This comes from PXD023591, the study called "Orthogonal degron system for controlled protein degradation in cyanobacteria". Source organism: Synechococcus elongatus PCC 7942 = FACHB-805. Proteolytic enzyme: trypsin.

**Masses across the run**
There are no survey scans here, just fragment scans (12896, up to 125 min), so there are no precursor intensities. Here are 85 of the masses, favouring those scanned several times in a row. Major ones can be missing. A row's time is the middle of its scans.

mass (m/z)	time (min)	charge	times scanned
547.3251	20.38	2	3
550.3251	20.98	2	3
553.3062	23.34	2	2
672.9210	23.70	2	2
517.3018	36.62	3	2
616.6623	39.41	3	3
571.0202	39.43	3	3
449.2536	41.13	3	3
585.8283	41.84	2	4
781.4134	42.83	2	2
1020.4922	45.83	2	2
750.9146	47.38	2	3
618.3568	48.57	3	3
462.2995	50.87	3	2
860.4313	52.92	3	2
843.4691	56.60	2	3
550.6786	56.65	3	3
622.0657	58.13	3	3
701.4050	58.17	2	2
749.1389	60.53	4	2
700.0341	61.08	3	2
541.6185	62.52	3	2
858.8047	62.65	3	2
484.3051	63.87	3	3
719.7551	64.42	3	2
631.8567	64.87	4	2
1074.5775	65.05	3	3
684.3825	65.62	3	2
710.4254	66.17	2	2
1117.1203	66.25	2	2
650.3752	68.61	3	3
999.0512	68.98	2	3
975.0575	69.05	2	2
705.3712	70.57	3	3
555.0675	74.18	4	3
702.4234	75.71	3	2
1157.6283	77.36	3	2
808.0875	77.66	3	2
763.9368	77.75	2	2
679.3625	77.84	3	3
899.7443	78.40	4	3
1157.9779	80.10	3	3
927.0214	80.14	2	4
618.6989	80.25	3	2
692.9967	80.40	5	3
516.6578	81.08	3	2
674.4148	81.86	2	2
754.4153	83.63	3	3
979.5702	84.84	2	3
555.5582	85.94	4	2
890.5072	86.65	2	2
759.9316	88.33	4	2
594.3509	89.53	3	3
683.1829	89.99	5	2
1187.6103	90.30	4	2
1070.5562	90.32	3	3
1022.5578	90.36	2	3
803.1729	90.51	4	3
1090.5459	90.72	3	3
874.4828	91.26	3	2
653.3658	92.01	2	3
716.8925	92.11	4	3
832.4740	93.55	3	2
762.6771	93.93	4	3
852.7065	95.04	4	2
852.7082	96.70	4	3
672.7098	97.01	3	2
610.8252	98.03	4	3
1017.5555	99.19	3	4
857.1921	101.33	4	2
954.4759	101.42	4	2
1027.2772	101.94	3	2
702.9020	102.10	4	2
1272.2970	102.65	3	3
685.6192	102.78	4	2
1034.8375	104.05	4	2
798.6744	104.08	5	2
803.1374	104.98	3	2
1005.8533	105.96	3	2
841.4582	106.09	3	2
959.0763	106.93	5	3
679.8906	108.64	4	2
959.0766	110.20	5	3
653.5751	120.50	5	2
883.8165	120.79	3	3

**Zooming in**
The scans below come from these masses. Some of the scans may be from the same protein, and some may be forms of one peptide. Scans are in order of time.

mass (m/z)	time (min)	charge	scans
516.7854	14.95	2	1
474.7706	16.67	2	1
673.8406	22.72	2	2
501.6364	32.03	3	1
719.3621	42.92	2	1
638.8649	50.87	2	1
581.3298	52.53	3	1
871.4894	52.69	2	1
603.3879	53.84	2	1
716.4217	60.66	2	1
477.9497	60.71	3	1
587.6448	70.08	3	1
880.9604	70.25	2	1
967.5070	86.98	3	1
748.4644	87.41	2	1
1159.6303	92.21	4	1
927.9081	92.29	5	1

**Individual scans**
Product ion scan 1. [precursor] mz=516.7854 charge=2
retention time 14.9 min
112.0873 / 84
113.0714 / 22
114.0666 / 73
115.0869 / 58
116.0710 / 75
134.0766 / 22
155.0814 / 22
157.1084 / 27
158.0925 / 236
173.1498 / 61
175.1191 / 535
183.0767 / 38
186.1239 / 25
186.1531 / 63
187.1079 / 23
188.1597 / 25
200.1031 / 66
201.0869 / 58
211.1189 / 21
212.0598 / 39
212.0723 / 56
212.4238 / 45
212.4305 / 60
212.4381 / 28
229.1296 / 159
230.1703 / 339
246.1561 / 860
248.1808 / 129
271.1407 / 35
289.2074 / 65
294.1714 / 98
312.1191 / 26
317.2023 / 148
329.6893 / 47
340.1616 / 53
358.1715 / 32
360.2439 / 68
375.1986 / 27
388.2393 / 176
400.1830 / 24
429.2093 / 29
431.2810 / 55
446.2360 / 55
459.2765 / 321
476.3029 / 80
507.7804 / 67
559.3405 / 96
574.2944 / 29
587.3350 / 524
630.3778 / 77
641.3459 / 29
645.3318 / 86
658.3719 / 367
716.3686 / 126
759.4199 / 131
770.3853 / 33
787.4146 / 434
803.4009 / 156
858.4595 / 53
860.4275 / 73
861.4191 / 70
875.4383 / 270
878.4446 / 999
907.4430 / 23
ID: [+229.1629]-SAAQAEAR - 99%
From: Photosystem II lipoprotein Psb27 (psb27, Q31RE4)
Interpreted peaks: 112.0873 Imm-R-NH3 | 157.1084 y(1)-H2O | 158.0925 y(1)-NH3 | 175.1191 y(1) | 183.0767 internal AE-H2O | 200.1031 internal AQ | 201.0869 internal AE | 229.1296 y(2)-NH3 | 230.1703 whole tag | 246.1561 y(2) | 271.1407 internal AAQ | 289.2074 a(1) | 317.2023 b(1) | 358.1715 y(3)-NH3 | 360.2439 a(2) | 375.1986 y(3) | 388.2393 b(2) | 400.1830 internal AQAE | 429.2093 y(4)-NH3 | 431.2810 a(3) | 446.2360 y(4) | 459.2765 b(3) | 507.7804 p-H2O++ | 559.3405 a(4) | 574.2944 y(5) | 587.3350 b(4) | 630.3778 a(5) | 641.3459 b(5)-NH3 | 645.3318 y(6) | 658.3719 b(5) | 716.3686 y(7) | 759.4199 a(6) | 770.3853 b(6)-NH3 | 787.4146 b(6) | 858.4595 b(7)

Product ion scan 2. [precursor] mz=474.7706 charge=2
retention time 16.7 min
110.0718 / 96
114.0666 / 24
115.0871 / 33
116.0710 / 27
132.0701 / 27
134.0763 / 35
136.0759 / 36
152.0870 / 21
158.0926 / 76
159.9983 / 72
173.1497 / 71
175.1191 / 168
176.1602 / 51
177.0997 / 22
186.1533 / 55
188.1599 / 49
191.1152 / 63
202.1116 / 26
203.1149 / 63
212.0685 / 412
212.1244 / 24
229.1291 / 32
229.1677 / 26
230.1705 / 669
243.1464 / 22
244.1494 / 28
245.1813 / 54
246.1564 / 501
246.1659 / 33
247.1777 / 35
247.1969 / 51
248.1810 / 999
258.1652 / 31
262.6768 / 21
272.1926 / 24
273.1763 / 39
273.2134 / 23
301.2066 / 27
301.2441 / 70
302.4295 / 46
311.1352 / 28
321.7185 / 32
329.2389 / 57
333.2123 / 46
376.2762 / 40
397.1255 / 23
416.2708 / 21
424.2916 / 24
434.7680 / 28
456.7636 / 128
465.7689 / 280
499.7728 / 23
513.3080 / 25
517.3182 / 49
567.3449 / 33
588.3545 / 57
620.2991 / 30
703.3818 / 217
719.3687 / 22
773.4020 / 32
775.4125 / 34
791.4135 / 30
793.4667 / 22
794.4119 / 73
ID: [+229.1629]-VSTADAR - 99%
From: Pirin-like (Synpcc7942_1696, Q31MJ3)
Interpreted peaks: 158.0926 y(1)-NH3 | 175.1191 y(1) | 229.1291 y(2)-NH3 | 230.1705 whole tag | 246.1564 y(2) | 301.2441 a(1) | 329.2389 b(1) | 416.2708 b(2) | 465.7689 p-H2O++ | 517.3182 b(3) | 588.3545 b(4) | 620.2991 y(6) | 703.3818 b(5)

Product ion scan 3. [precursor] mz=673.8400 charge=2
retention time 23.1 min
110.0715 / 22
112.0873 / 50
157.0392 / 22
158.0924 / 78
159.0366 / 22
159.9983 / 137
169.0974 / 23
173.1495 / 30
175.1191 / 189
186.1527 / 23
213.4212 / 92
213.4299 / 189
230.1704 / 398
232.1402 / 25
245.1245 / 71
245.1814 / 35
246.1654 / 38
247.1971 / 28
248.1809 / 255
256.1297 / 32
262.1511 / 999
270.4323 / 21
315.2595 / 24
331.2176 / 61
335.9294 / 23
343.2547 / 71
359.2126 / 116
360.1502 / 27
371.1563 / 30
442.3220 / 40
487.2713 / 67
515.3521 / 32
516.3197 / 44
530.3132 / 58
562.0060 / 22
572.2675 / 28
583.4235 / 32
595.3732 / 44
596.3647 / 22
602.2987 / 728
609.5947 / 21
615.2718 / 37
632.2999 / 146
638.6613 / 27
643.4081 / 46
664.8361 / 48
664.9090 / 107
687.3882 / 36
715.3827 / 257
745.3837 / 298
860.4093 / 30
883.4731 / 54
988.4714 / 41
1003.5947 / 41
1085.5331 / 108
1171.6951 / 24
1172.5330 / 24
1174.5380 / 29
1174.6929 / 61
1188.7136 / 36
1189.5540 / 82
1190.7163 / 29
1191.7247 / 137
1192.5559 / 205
ID: [+229.1629]-EQDIPASDSR - 99%
From: Nitrate/nitrite binding protein NrtA (nrtA, P38043)
Interpreted peaks: 112.0873 Imm-R-NH3 | 158.0924 y(1)-NH3 | 169.0974 internal PA | 175.1191 y(1) | 230.1704 whole tag | 245.1245 y(2)-NH3 | 256.1297 internal PAS | 262.1511 y(2) | 331.2176 a(1) | 359.2126 b(1) | 360.1502 y(3)-NH3 | 371.1563 internal PASD | 487.2713 b(2) | 602.2987 b(3) | 615.2718 y(6)-NH3 | 632.2999 y(6) | 664.8361 p-H2O++ | 687.3882 a(4) | 715.3827 b(4) | 745.3837 y(7) | 860.4093 y(8) | 883.4731 b(6) | 988.4714 y(9) | 1085.5331 b(8)

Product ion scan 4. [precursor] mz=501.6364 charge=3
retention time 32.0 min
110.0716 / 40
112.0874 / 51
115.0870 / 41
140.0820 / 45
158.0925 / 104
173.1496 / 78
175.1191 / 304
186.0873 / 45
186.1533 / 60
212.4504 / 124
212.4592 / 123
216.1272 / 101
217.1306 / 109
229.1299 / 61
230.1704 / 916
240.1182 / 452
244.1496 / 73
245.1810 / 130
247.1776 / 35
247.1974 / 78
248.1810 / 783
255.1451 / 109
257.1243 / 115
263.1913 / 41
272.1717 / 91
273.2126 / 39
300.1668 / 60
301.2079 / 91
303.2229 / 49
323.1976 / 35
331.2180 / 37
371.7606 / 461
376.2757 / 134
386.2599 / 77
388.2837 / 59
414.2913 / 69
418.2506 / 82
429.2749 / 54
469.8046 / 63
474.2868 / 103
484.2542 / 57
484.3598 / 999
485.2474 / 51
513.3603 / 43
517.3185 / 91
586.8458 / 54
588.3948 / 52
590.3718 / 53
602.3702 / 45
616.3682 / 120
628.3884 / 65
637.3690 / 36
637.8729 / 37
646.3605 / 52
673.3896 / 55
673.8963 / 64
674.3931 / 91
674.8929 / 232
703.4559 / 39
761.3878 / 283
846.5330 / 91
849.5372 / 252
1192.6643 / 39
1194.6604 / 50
ID: [+229.1629]-TSVEDIK[+229.1629]PR - 99%
From: Nitrate/nitrite binding protein NrtA (nrtA, P38043)
Interpreted peaks: 112.0874 Imm-R-NH3 | 158.0925 y(1)-NH3 | 175.1191 y(1) | 230.1704 whole tag | 255.1451 y(2)-NH3 | 272.1717 y(2) | 303.2229 a(1) | 331.2180 b(1) | 371.7606 y(4)++ | 418.2506 b(2) | 429.2749 y(5)++ | 517.3185 b(3) | 586.8458 y(8)++ | 616.3682 b(7)++ | 646.3605 b(4) | 761.3878 b(5)

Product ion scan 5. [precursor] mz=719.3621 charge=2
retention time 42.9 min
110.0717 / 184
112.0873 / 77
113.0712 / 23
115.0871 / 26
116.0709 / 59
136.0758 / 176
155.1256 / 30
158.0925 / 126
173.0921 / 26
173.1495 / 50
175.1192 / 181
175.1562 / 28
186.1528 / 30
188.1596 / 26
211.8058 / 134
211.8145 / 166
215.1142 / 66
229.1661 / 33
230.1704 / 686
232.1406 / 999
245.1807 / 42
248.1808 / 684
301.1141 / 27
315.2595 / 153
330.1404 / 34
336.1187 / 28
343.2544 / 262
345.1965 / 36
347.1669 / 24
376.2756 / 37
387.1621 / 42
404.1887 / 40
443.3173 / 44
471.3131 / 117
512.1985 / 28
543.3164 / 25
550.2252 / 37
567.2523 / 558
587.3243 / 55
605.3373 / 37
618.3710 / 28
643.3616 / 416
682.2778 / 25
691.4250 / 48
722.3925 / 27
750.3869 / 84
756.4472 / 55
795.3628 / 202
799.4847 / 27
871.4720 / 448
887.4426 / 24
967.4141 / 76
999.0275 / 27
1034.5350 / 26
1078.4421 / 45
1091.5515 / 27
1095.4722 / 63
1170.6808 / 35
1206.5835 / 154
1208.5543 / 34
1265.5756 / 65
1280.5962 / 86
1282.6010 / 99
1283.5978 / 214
ID: [+229.1629]-LQGDIDYGDGR - 99%
From: Nitrate/nitrite binding protein NrtA (nrtA, P38043)
Interpreted peaks: 112.0873 Imm-R-NH3 | 136.0758 Imm-Y | 158.0925 y(1)-NH3 | 175.1192 y(1) | 215.1142 y(2)-NH3 | 230.1704 whole tag | 232.1406 y(2) | 301.1141 internal QGD | 315.2595 a(1) | 330.1404 y(3)-NH3 | 336.1187 internal DYG | 343.2544 b(1) | 347.1669 y(3) | 387.1621 y(4)-NH3 | 404.1887 y(4) | 443.3173 a(2) | 471.3131 b(2) | 550.2252 y(5)-NH3 | 567.2523 y(5) | 643.3616 b(4) | 682.2778 y(6) | 756.4472 b(5) | 795.3628 y(7) | 871.4720 b(6) | 967.4141 y(9) | 1034.5350 b(7) | 1078.4421 y(10)-NH3 | 1091.5515 b(8) | 1095.4722 y(10) | 1206.5835 b(9)

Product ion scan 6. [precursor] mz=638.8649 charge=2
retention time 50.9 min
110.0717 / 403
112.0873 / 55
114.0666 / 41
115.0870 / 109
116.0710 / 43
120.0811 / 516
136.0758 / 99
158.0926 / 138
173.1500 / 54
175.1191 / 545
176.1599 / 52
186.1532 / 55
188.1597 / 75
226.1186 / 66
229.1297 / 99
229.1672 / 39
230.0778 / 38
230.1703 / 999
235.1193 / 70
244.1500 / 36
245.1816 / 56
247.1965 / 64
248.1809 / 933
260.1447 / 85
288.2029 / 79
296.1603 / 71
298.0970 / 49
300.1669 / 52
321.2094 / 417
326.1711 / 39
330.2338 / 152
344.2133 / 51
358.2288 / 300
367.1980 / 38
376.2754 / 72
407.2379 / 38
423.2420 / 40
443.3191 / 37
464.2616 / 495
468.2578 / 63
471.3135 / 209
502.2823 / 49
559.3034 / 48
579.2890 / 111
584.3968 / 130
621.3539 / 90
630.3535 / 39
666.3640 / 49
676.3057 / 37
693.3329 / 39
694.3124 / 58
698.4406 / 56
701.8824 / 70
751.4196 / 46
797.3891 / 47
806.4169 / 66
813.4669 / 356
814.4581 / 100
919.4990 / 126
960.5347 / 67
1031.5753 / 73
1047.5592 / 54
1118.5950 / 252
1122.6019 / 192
ID: [+229.1629]-QLINDFAAR - 99%
From: Photosystem II lipoprotein Psb27 (psb27, Q31RE4)
Interpreted peaks: 112.0873 Imm-R-NH3 | 120.0811 Imm-F | 158.0926 y(1)-NH3 | 175.1191 y(1) | 229.1297 y(2)-NH3 | 230.0778 internal ND | 230.1703 whole tag | 300.1669 y(3)-NH3 | 330.2338 a(1) | 358.2288 b(1) | 443.3191 a(2) | 464.2616 y(4) | 471.3135 b(2) | 579.2890 y(5) | 584.3968 b(3) | 630.3535 p-NH3++ | 676.3057 y(6)-NH3 | 693.3329 y(6) | 698.4406 b(4) | 806.4169 y(7) | 813.4669 b(5) | 919.4990 y(8) | 960.5347 b(6) | 1031.5753 b(7)

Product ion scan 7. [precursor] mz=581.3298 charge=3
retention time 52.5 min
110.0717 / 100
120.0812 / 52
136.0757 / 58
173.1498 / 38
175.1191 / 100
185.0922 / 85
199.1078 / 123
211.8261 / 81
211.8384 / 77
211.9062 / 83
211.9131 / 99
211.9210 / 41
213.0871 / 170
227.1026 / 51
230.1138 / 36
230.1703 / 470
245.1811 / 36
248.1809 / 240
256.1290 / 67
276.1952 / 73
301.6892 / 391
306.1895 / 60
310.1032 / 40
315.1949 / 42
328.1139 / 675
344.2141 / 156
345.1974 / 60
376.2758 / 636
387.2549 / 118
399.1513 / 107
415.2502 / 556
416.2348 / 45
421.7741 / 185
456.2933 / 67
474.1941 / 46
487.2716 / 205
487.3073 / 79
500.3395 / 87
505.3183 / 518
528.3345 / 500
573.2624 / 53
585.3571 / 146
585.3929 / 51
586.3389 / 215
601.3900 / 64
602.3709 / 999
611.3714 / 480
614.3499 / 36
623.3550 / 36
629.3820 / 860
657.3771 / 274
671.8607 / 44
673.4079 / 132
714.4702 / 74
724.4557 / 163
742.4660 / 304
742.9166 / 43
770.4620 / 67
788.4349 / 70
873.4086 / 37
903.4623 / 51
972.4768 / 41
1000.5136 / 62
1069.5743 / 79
ID: [+229.1629]-NAITLPDDAPEK[+229.1629] - 99%
From: Photosystem II lipoprotein Psb27 (psb27, Q31RE4)
Interpreted peaks: 185.0922 internal PD-CO | 199.1078 internal PE-CO | 213.0871 internal PD | 227.1026 internal PE | 230.1703 whole tag | 301.6892 y(3)++ | 328.1139 internal PDD | 344.2141 b(1) | 376.2758 y(1) | 387.2549 a(2) | 399.1513 internal PDDA | 415.2502 b(2) | 487.3073 y(2)-H2O | 500.3395 a(3) | 505.3183 y(2) | 528.3345 b(3) | 601.3900 a(4) | 602.3709 y(3) | 611.3714 b(4)-H2O | 629.3820 b(4) | 673.4079 y(4) | 714.4702 a(5) | 724.4557 b(5)-H2O | 742.4660 b(5) | 788.4349 y(5) | 903.4623 y(6) | 1000.5136 y(7) | 1069.5743 b(8)

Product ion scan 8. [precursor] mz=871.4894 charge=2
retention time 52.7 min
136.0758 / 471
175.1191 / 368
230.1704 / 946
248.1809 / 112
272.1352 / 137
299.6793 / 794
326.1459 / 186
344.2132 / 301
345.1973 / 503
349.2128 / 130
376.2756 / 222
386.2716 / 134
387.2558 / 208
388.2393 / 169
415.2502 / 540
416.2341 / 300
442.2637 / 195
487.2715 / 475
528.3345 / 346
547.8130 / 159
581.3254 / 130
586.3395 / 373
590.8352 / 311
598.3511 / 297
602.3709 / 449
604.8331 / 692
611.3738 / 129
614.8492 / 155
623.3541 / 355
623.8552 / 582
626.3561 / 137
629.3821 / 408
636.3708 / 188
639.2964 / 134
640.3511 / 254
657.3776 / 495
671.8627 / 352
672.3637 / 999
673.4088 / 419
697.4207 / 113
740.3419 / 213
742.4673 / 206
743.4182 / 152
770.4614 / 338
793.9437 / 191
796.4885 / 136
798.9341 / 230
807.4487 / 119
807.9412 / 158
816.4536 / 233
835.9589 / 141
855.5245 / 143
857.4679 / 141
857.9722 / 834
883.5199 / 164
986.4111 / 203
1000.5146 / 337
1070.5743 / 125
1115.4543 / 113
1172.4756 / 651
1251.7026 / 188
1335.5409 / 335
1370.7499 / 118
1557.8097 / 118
Same neutral mass as scan 7, at another charge and at about the same time. Shared peaks include scan 7's b(2), b(3), b(4), b(5), y(1), y(3), y(4) and y(7).
ID: [+229.1629]-NAITLPDDAPEK[+229.1629] - 99%
From: Photosystem II lipoprotein Psb27 (psb27, Q31RE4)
Interpreted peaks: 230.1704 whole tag | 344.2132 b(1) | 376.2756 y(1) | 387.2558 a(2) | 415.2502 b(2) | 528.3345 b(3) | 602.3709 y(3) | 611.3738 b(4)-H2O | 629.3821 b(4) | 673.4088 y(4) | 742.4673 b(5) | 1000.5146 y(7)

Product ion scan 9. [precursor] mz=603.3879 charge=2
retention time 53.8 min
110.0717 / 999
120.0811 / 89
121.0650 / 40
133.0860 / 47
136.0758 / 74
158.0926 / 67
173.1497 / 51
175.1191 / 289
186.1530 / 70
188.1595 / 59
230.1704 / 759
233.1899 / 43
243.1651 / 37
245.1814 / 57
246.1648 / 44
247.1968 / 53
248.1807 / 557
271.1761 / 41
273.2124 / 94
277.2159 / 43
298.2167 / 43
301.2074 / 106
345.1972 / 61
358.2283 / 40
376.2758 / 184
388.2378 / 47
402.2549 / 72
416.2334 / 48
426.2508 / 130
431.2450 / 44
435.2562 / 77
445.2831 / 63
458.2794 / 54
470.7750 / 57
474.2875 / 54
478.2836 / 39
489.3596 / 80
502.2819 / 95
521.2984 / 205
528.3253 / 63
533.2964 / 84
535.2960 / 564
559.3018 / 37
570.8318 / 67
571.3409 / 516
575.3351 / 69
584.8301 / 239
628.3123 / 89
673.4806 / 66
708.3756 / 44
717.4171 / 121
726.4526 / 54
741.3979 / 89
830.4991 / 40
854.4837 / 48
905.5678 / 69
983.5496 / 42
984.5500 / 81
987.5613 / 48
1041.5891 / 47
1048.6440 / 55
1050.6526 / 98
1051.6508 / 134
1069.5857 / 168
ID: [+229.1629]-ATMALLK[+229.1629] - 90%
From: Nitrate/nitrite binding protein NrtA (nrtA, P38043)
Interpreted peaks: 230.1704 whole tag | 273.2124 a(1) | 301.2074 b(1) | 376.2758 y(1) | 402.2549 b(2) | 489.3596 y(2) | 533.2964 b(3) | 673.4806 y(4) | 717.4171 b(5) | 830.4991 b(6) | 905.5678 y(6)

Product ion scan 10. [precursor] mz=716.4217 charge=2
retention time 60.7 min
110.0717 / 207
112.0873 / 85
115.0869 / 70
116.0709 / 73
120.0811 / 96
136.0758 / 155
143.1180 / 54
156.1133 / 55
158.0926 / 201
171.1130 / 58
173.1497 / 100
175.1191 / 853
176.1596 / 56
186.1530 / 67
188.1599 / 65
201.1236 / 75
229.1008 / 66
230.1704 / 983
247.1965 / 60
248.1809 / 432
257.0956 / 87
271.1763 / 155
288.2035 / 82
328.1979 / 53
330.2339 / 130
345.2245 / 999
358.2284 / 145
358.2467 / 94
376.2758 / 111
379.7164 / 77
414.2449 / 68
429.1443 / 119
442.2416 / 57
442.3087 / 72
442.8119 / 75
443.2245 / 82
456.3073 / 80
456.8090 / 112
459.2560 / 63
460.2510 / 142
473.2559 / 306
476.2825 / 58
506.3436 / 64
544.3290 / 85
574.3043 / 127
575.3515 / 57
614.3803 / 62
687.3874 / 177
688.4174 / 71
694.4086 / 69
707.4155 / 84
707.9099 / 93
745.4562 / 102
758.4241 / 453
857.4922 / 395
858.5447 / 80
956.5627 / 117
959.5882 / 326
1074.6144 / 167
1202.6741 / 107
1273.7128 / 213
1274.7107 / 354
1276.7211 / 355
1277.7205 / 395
ID: [+229.1629]-QDTLAVVTSLR - 99%
From: Photosystem II lipoprotein Psb27 (psb27, Q31RE4)
Interpreted peaks: 112.0873 Imm-R-NH3 | 158.0926 y(1)-NH3 | 175.1191 y(1) | 230.1704 whole tag | 271.1763 y(2)-NH3 | 288.2035 y(2) | 330.2339 a(1) | 358.2284 b(1) | 459.2560 y(4)-NH3 | 473.2559 b(2) | 476.2825 y(4) | 574.3043 b(3) | 575.3515 y(5) | 687.3874 b(4) | 707.4155 p-H2O++ | 707.9099 p-NH3++ | 745.4562 y(7) | 758.4241 b(5) | 857.4922 b(6) | 858.5447 y(8) | 956.5627 b(7) | 959.5882 y(9) | 1074.6144 y(10)

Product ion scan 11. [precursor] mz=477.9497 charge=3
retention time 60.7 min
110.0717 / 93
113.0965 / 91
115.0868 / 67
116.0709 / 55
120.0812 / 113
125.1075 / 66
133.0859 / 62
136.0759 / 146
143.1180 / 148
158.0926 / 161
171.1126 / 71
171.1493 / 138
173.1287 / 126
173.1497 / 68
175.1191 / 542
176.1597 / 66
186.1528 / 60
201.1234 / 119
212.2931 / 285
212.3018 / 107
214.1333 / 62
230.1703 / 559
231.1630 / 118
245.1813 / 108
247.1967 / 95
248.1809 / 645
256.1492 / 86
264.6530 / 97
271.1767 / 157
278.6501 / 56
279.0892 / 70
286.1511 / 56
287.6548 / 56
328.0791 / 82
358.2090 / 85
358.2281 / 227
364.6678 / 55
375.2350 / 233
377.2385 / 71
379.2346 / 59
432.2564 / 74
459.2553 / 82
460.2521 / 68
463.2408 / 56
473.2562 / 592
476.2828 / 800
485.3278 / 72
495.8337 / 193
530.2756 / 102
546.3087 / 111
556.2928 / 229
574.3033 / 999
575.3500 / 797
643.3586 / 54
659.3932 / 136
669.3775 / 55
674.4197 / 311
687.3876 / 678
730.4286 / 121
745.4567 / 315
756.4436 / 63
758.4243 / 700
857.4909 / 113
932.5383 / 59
The same neutral mass as scan 10, in a different charge state and at about the same time. Recurring here: scan 10's b(3), b(4), b(5), b(6), y(1), y(4), y(5) and y(7).
ID: [+229.1629]-QDTLAVVTSLR - 99%
From: Photosystem II lipoprotein Psb27 (psb27, Q31RE4)
Interpreted peaks: 143.1180 internal AV-CO | 158.0926 y(1)-NH3 | 171.1126 internal AV | 173.1287 internal VT-CO | 175.1191 y(1) | 201.1234 internal VT | 230.1703 whole tag | 271.1767 y(2)-NH3 | 358.2090 y(3)-NH3 | 358.2281 b(1) | 375.2350 y(3) | 459.2553 y(4)-NH3 | 473.2562 b(2) | 476.2828 y(4) | 546.3087 a(3) | 556.2928 b(3)-H2O | 574.3033 b(3) | 575.3500 y(5) | 659.3932 a(4) | 669.3775 b(4)-H2O | 674.4197 y(6) | 687.3876 b(4) | 730.4286 a(5) | 745.4567 y(7) | 758.4243 b(5) | 857.4909 b(6)

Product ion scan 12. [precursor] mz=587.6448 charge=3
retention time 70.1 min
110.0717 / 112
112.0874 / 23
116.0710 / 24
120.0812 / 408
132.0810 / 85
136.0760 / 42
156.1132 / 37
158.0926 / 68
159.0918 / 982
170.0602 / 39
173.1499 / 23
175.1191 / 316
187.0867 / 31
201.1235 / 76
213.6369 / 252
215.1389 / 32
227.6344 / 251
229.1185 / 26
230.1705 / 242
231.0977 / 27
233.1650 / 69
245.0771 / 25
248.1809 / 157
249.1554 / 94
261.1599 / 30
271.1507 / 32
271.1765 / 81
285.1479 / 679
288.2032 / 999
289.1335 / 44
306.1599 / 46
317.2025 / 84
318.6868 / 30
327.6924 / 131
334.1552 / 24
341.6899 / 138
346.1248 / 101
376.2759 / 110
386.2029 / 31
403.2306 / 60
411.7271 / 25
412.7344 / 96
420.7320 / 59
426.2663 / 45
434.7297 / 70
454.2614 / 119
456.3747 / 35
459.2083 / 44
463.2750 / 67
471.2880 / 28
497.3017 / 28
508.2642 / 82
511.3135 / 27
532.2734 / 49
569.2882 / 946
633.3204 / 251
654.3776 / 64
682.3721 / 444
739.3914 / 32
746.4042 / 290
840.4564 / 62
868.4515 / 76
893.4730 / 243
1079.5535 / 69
ID: [+229.1629]-SHDLWFLTEDIR - 99%
From: Nitrate/nitrite binding protein NrtA (nrtA, P38043)
Interpreted peaks: 110.0717 Imm-H | 112.0874 Imm-R-NH3 | 120.0812 Imm-F | 158.0926 y(1)-NH3 | 159.0918 Imm-W | 175.1191 y(1) | 201.1235 internal DL-CO | 215.1389 internal LT | 227.6344 b(2)++ | 229.1185 internal DL | 230.1705 whole tag | 231.0977 internal TE | 233.1650 internal FL-CO | 245.0771 internal ED | 261.1599 internal FL | 271.1765 y(2)-NH3 | 285.1479 b(3)++ | 288.2032 y(2) | 306.1599 internal WF-CO | 317.2025 b(1) | 334.1552 internal WF | 341.6899 b(4)++ | 346.1248 internal TED | 386.2029 y(3)-NH3 | 403.2306 y(3) | 426.2663 a(2) | 434.7297 b(5)++ | 454.2614 b(2) | 459.2083 internal LTED | 508.2642 b(6)++ | 532.2734 y(4) | 569.2882 b(3) | 633.3204 y(5) | 654.3776 a(4) | 682.3721 b(4) | 746.4042 y(6) | 840.4564 a(5) | 868.4515 b(5) | 893.4730 y(7) | 1079.5535 y(8)

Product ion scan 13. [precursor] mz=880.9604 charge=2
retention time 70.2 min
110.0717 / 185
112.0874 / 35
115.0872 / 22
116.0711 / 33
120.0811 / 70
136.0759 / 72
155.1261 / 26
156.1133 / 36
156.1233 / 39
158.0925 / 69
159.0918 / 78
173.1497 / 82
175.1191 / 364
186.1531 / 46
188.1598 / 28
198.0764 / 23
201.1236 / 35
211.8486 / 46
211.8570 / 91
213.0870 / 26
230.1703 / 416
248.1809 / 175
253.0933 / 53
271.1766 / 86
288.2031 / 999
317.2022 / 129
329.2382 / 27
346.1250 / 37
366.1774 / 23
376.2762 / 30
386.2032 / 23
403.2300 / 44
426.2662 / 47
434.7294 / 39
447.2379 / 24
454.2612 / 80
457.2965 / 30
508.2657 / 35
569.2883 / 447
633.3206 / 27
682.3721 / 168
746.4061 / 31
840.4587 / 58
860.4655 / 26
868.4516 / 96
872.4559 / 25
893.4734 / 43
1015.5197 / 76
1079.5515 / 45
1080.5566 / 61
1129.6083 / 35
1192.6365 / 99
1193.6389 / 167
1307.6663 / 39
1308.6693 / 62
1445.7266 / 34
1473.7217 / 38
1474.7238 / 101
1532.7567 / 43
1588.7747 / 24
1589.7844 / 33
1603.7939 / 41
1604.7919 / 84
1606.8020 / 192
Same neutral mass as scan 12, at another charge and at about the same time. The peaks in common include scan 12's b(6)++, y(1), y(2), y(3), y(5), y(6), y(7) and y(8).
ID: [+229.1629]-SHDLWFLTEDIR - 99%
From: Nitrate/nitrite binding protein NrtA (nrtA, P38043)
Interpreted peaks: 110.0717 Imm-H | 112.0874 Imm-R-NH3 | 120.0811 Imm-F | 158.0925 y(1)-NH3 | 159.0918 Imm-W | 175.1191 y(1) | 230.1703 whole tag | 253.0933 internal HD | 271.1766 y(2)-NH3 | 288.2031 y(2) | 317.2022 b(1) | 346.1250 internal TED | 366.1774 internal HDL | 386.2032 y(3)-NH3 | 403.2300 y(3) | 426.2662 a(2) | 447.2379 y(7)++ | 454.2612 b(2) | 508.2657 b(6)++ | 569.2883 b(3) | 633.3206 y(5) | 682.3721 b(4) | 746.4061 y(6) | 840.4587 a(5) | 868.4516 b(5) | 872.4559 p-NH3++ | 893.4734 y(7) | 1015.5197 b(6) | 1079.5515 y(8) | 1080.5566 y(8) M+1 | 1192.6365 y(9) | 1307.6663 y(10) | 1445.7266 a(10) | 1473.7217 b(10)

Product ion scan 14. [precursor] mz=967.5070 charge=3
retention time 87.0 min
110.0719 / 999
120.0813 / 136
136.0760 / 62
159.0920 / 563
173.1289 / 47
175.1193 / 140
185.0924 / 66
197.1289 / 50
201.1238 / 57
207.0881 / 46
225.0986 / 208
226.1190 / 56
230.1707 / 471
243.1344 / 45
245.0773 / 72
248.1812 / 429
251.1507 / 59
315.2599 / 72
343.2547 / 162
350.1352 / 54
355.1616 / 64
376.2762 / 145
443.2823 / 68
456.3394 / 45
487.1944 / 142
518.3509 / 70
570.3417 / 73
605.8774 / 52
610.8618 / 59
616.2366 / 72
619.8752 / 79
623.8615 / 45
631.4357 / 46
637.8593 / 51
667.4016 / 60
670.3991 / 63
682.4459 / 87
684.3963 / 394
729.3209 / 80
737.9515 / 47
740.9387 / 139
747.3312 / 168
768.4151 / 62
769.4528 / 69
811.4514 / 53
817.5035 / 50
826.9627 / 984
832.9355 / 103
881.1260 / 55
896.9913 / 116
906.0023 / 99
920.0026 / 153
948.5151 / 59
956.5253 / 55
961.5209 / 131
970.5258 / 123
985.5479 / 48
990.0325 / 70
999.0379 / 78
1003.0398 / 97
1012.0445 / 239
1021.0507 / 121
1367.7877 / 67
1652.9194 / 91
ID: [+229.1629]-LSLRPGNATVEIGDWTTIHSFDEL - 90%
From: Enolase-phosphatase E1 (mtnC, Q31LP5)
Interpreted peaks: 110.0719 Imm-H | 120.0813 Imm-F | 159.0920 Imm-W | 173.1289 internal SL-CO | 201.1238 internal SL | 207.0881 internal HS-H2O | 225.0986 internal HS | 230.1707 whole tag | 243.1344 y(2)-H2O | 245.0773 internal DE | 251.1507 internal IH | 315.2599 a(1) | 343.2547 b(1) | 350.1352 internal SFD | 487.1944 internal HSFD | 570.3417 b(9)++ | 619.8752 b(10)++ | 682.4459 b(4)-NH3 | 684.3963 b(11)++ | 729.3209 y(6)-H2O | 740.9387 b(12)++ | 747.3312 y(6) | 769.4528 b(13)++ | 826.9627 b(14)++ | 920.0026 b(15)++ | 961.5209 b(16)-H2O++ | 970.5258 b(16)++ | 1012.0445 b(17)-H2O++ | 1021.0507 b(17)++ | 1367.7877 b(11) | 1652.9194 b(14)

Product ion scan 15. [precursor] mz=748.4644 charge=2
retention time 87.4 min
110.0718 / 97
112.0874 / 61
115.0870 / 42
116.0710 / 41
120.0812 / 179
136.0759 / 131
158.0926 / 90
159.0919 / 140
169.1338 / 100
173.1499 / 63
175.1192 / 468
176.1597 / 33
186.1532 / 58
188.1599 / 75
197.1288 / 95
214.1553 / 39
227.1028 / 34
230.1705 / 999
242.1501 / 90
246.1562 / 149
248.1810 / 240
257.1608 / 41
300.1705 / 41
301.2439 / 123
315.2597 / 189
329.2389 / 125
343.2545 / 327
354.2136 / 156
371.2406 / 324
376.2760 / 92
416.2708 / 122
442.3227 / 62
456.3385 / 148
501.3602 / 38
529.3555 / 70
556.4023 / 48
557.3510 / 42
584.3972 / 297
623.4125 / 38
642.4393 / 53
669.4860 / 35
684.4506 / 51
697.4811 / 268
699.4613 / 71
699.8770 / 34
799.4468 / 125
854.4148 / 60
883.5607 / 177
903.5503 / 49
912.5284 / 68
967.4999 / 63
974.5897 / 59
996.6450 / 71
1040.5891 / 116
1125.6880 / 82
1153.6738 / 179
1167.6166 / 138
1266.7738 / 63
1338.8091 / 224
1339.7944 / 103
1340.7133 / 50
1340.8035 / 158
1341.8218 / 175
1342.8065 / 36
ID: [+229.1629]-LLQIWIEPVR - 99%
From: Pirin-like (Synpcc7942_1696, Q31MJ3)
Interpreted peaks: 112.0874 Imm-R-NH3 | 158.0926 y(1)-NH3 | 159.0919 Imm-W | 169.1338 internal PV-CO | 175.1192 y(1) | 197.1288 internal PV | 214.1553 internal LQ-CO | 227.1028 internal EP | 230.1705 whole tag | 242.1501 internal LQ | 257.1608 y(2)-NH3 | 300.1705 internal IW | 315.2597 a(1) | 343.2545 b(1) | 354.2136 y(3)-NH3 | 371.2406 y(3) | 456.3385 b(2) | 556.4023 a(3) | 584.3972 b(3) | 669.4860 a(4) | 697.4811 b(4) | 799.4468 y(6) | 883.5607 b(5) | 912.5284 y(7) | 996.6450 b(6) | 1040.5891 y(8) | 1125.6880 b(7) | 1153.6738 y(9)
Likely also present: [+229.1629]-VSILGFGAFEAR, 2+, precursor 748.43. Ions: 246.1562 y(2) | 416.2708 b(2) | 529.3555 b(3) | 642.4393 b(4) | 699.4613 b(5) | 854.4148 y(8) | 903.5503 b(7) | 967.4999 y(9) | 974.5897 b(8) | 1167.6166 y(11)

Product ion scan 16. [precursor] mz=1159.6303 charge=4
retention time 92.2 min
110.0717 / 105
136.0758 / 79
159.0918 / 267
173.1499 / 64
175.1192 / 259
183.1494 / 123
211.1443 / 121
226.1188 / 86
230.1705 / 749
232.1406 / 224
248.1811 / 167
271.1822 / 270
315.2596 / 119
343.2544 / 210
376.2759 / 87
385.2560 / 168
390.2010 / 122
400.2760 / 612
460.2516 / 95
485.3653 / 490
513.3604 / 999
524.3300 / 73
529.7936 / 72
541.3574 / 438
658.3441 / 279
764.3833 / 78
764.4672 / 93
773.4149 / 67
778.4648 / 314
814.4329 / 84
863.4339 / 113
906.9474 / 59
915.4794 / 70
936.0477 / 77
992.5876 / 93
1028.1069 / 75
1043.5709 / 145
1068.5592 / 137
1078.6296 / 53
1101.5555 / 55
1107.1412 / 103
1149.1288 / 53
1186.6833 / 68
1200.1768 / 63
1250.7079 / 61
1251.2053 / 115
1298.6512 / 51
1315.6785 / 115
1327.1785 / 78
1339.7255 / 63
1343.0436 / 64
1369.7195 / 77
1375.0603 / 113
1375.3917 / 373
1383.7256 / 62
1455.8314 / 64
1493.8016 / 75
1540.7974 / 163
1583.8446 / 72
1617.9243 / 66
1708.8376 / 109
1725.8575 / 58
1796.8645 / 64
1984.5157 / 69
ID: [+229.1629]-LGIPPAYEQK[+229.1629]PFALATGWTPLLSPTPDQESMAIDRPIR - 99%
From: Pirin-like (Synpcc7942_1696, Q31MJ3)
Interpreted peaks: 136.0758 Imm-Y | 159.0918 Imm-W | 175.1192 y(1) | 183.1494 internal IP-CO | 211.1443 internal IP | 230.1705 whole tag | 271.1822 y(4)++ | 315.2596 a(1) | 343.2544 b(1) | 385.2560 y(3) | 400.2760 b(2) | 485.3653 a(3) | 513.3604 b(3) | 524.3300 y(4)-NH3 | 529.7936 y(9)++ | 541.3574 y(4) | 658.3441 y(11)++ | 764.3833 y(13)++ | 778.4648 b(10)++ | 863.4339 y(15)++ | 906.9474 y(16)++ | 936.0477 b(13)++ | 992.5876 b(14)++ | 1028.1069 b(15)++ | 1068.5592 y(19)++ | 1078.6296 b(16)++ | 1107.1412 b(17)++ | 1200.1768 b(18)++ | 1250.7079 b(19)++ | 1251.2053 b(19)++ M+1 | 1298.6512 y(11)-NH3 | 1315.6785 y(11) | 1375.0603 y(35)+++ | 1375.3917 y(35)+++ M+1 | 1455.8314 b(23)++ | 1540.7974 y(28)++ | 1708.8376 y(15)-NH3 | 1725.8575 y(15)

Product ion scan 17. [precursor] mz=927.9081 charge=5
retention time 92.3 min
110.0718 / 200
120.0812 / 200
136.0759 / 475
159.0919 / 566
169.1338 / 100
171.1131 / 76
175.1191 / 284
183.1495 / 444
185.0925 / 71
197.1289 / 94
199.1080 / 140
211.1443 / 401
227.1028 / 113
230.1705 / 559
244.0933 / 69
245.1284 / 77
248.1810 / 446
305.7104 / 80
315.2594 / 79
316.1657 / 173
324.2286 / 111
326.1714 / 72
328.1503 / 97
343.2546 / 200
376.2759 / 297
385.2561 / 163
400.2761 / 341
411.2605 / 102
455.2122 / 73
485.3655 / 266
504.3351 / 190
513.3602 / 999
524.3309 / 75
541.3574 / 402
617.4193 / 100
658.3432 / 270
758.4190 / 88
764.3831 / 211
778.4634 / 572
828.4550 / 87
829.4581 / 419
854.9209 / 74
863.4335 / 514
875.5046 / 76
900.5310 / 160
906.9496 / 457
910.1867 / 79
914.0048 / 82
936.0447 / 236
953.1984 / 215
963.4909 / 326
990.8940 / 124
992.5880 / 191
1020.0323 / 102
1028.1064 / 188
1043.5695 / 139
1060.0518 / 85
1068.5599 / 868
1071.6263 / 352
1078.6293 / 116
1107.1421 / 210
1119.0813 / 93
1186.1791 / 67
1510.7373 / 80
Same neutral mass as scan 16, in a different charge state and at about the same time. Recurring here: scan 16's y(1), y(3), y(4), y(11)++, y(13)++, y(15)++, y(16)++ and y(19)++.
ID: [+229.1629]-LGIPPAYEQK[+229.1629]PFALATGWTPLLSPTPDQESMAIDRPIR - 99%
From: Pirin-like (Synpcc7942_1696, Q31MJ3)
Interpreted peaks: 120.0812 Imm-F | 136.0759 Imm-Y | 159.0919 Imm-W | 171.1131 internal GI | 175.1191 y(1) | 183.1495 internal IP-CO | 185.0925 internal SP | 199.1080 internal TP | 211.1443 internal IP | 230.1705 whole tag | 244.0933 internal DQ | 245.1284 internal PF | 315.2594 a(1) | 316.1657 internal PFA | 324.2286 internal PLL | 343.2546 b(1) | 385.2561 y(3) | 400.2761 b(2) | 411.2605 internal PLLS | 485.3655 a(3) | 513.3602 b(3) | 524.3309 y(4)-NH3 | 541.3574 y(4) | 658.3432 y(11)++ | 764.3831 y(13)++ | 778.4634 b(10)++ | 854.9209 y(15)-NH3++ | 863.4335 y(15)++ | 900.5310 b(12)++ | 906.9496 y(16)++ | 936.0447 b(13)++ | 963.4909 y(17)++ | 992.5880 b(14)++ | 1020.0323 y(18)++ | 1028.1064 b(15)++ | 1060.0518 y(19)-NH3++ | 1068.5599 y(19)++ | 1078.6293 b(16)++ | 1107.1421 b(17)++ | 1119.0813 y(20)++ | 1510.7373 y(13)-NH3

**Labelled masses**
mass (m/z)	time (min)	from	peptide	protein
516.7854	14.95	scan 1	[+229.1629]-SAAQAEAR	psb27
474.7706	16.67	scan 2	[+229.1629]-VSTADAR	Pirin-like (Q31MJ3)
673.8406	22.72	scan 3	[+229.1629]-EQDIPASDSR	nrtA
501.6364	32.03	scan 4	[+229.1629]-TSVEDIK[+229.1629]PR	nrtA
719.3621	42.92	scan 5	[+229.1629]-LQGDIDYGDGR	nrtA
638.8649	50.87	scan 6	[+229.1629]-QLINDFAAR	psb27
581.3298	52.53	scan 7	[+229.1629]-NAITLPDDAPEK[+229.1629]	psb27
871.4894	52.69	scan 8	[+229.1629]-NAITLPDDAPEK[+229.1629]	psb27
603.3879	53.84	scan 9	[+229.1629]-ATMALLK[+229.1629]	nrtA
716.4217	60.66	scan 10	[+229.1629]-QDTLAVVTSLR	psb27
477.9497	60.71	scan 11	[+229.1629]-QDTLAVVTSLR	psb27
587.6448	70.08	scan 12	[+229.1629]-SHDLWFLTEDIR	nrtA
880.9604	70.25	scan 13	[+229.1629]-SHDLWFLTEDIR	nrtA
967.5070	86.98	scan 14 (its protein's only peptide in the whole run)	[+229.1629]-LSLRPGNATVEIGDWTTIHSFDEL	mtnC (rests on one peptide)
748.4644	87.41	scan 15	[+229.1629]-LLQIWIEPVR	Pirin-like (Q31MJ3)
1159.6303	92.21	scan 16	[+229.1629]-LGIPPAYEQK[+229.1629]PFALATGWTPLLSPTPDQESMAIDRPIR	Pirin-like (Q31MJ3)
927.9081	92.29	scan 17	[+229.1629]-LGIPPAYEQK[+229.1629]PFALATGWTPLLSPTPDQESMAIDRPIR	Pirin-like (Q31MJ3)

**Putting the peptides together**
- Scans 1, 6, 7, 8, 10 and 11: 4 peptides of Photosystem II lipoprotein Psb27 (psb27, Q31RE4). These scans cover residues 36-75 of its 133 residues.
- Scans 2, 15, 16 and 17: 3 peptides of Pirin-like (Synpcc7942_1696, Q31MJ3). These scans cover residues 2-8 and 125-172 of its 246 residues.
- Scans 3, 4, 5, 9, 12 and 13: 5 peptides of Nitrate/nitrite binding protein NrtA (nrtA, P38043). These scans cover residues 283-289, 319-338, 360-371 and 404-413 of its 443 residues.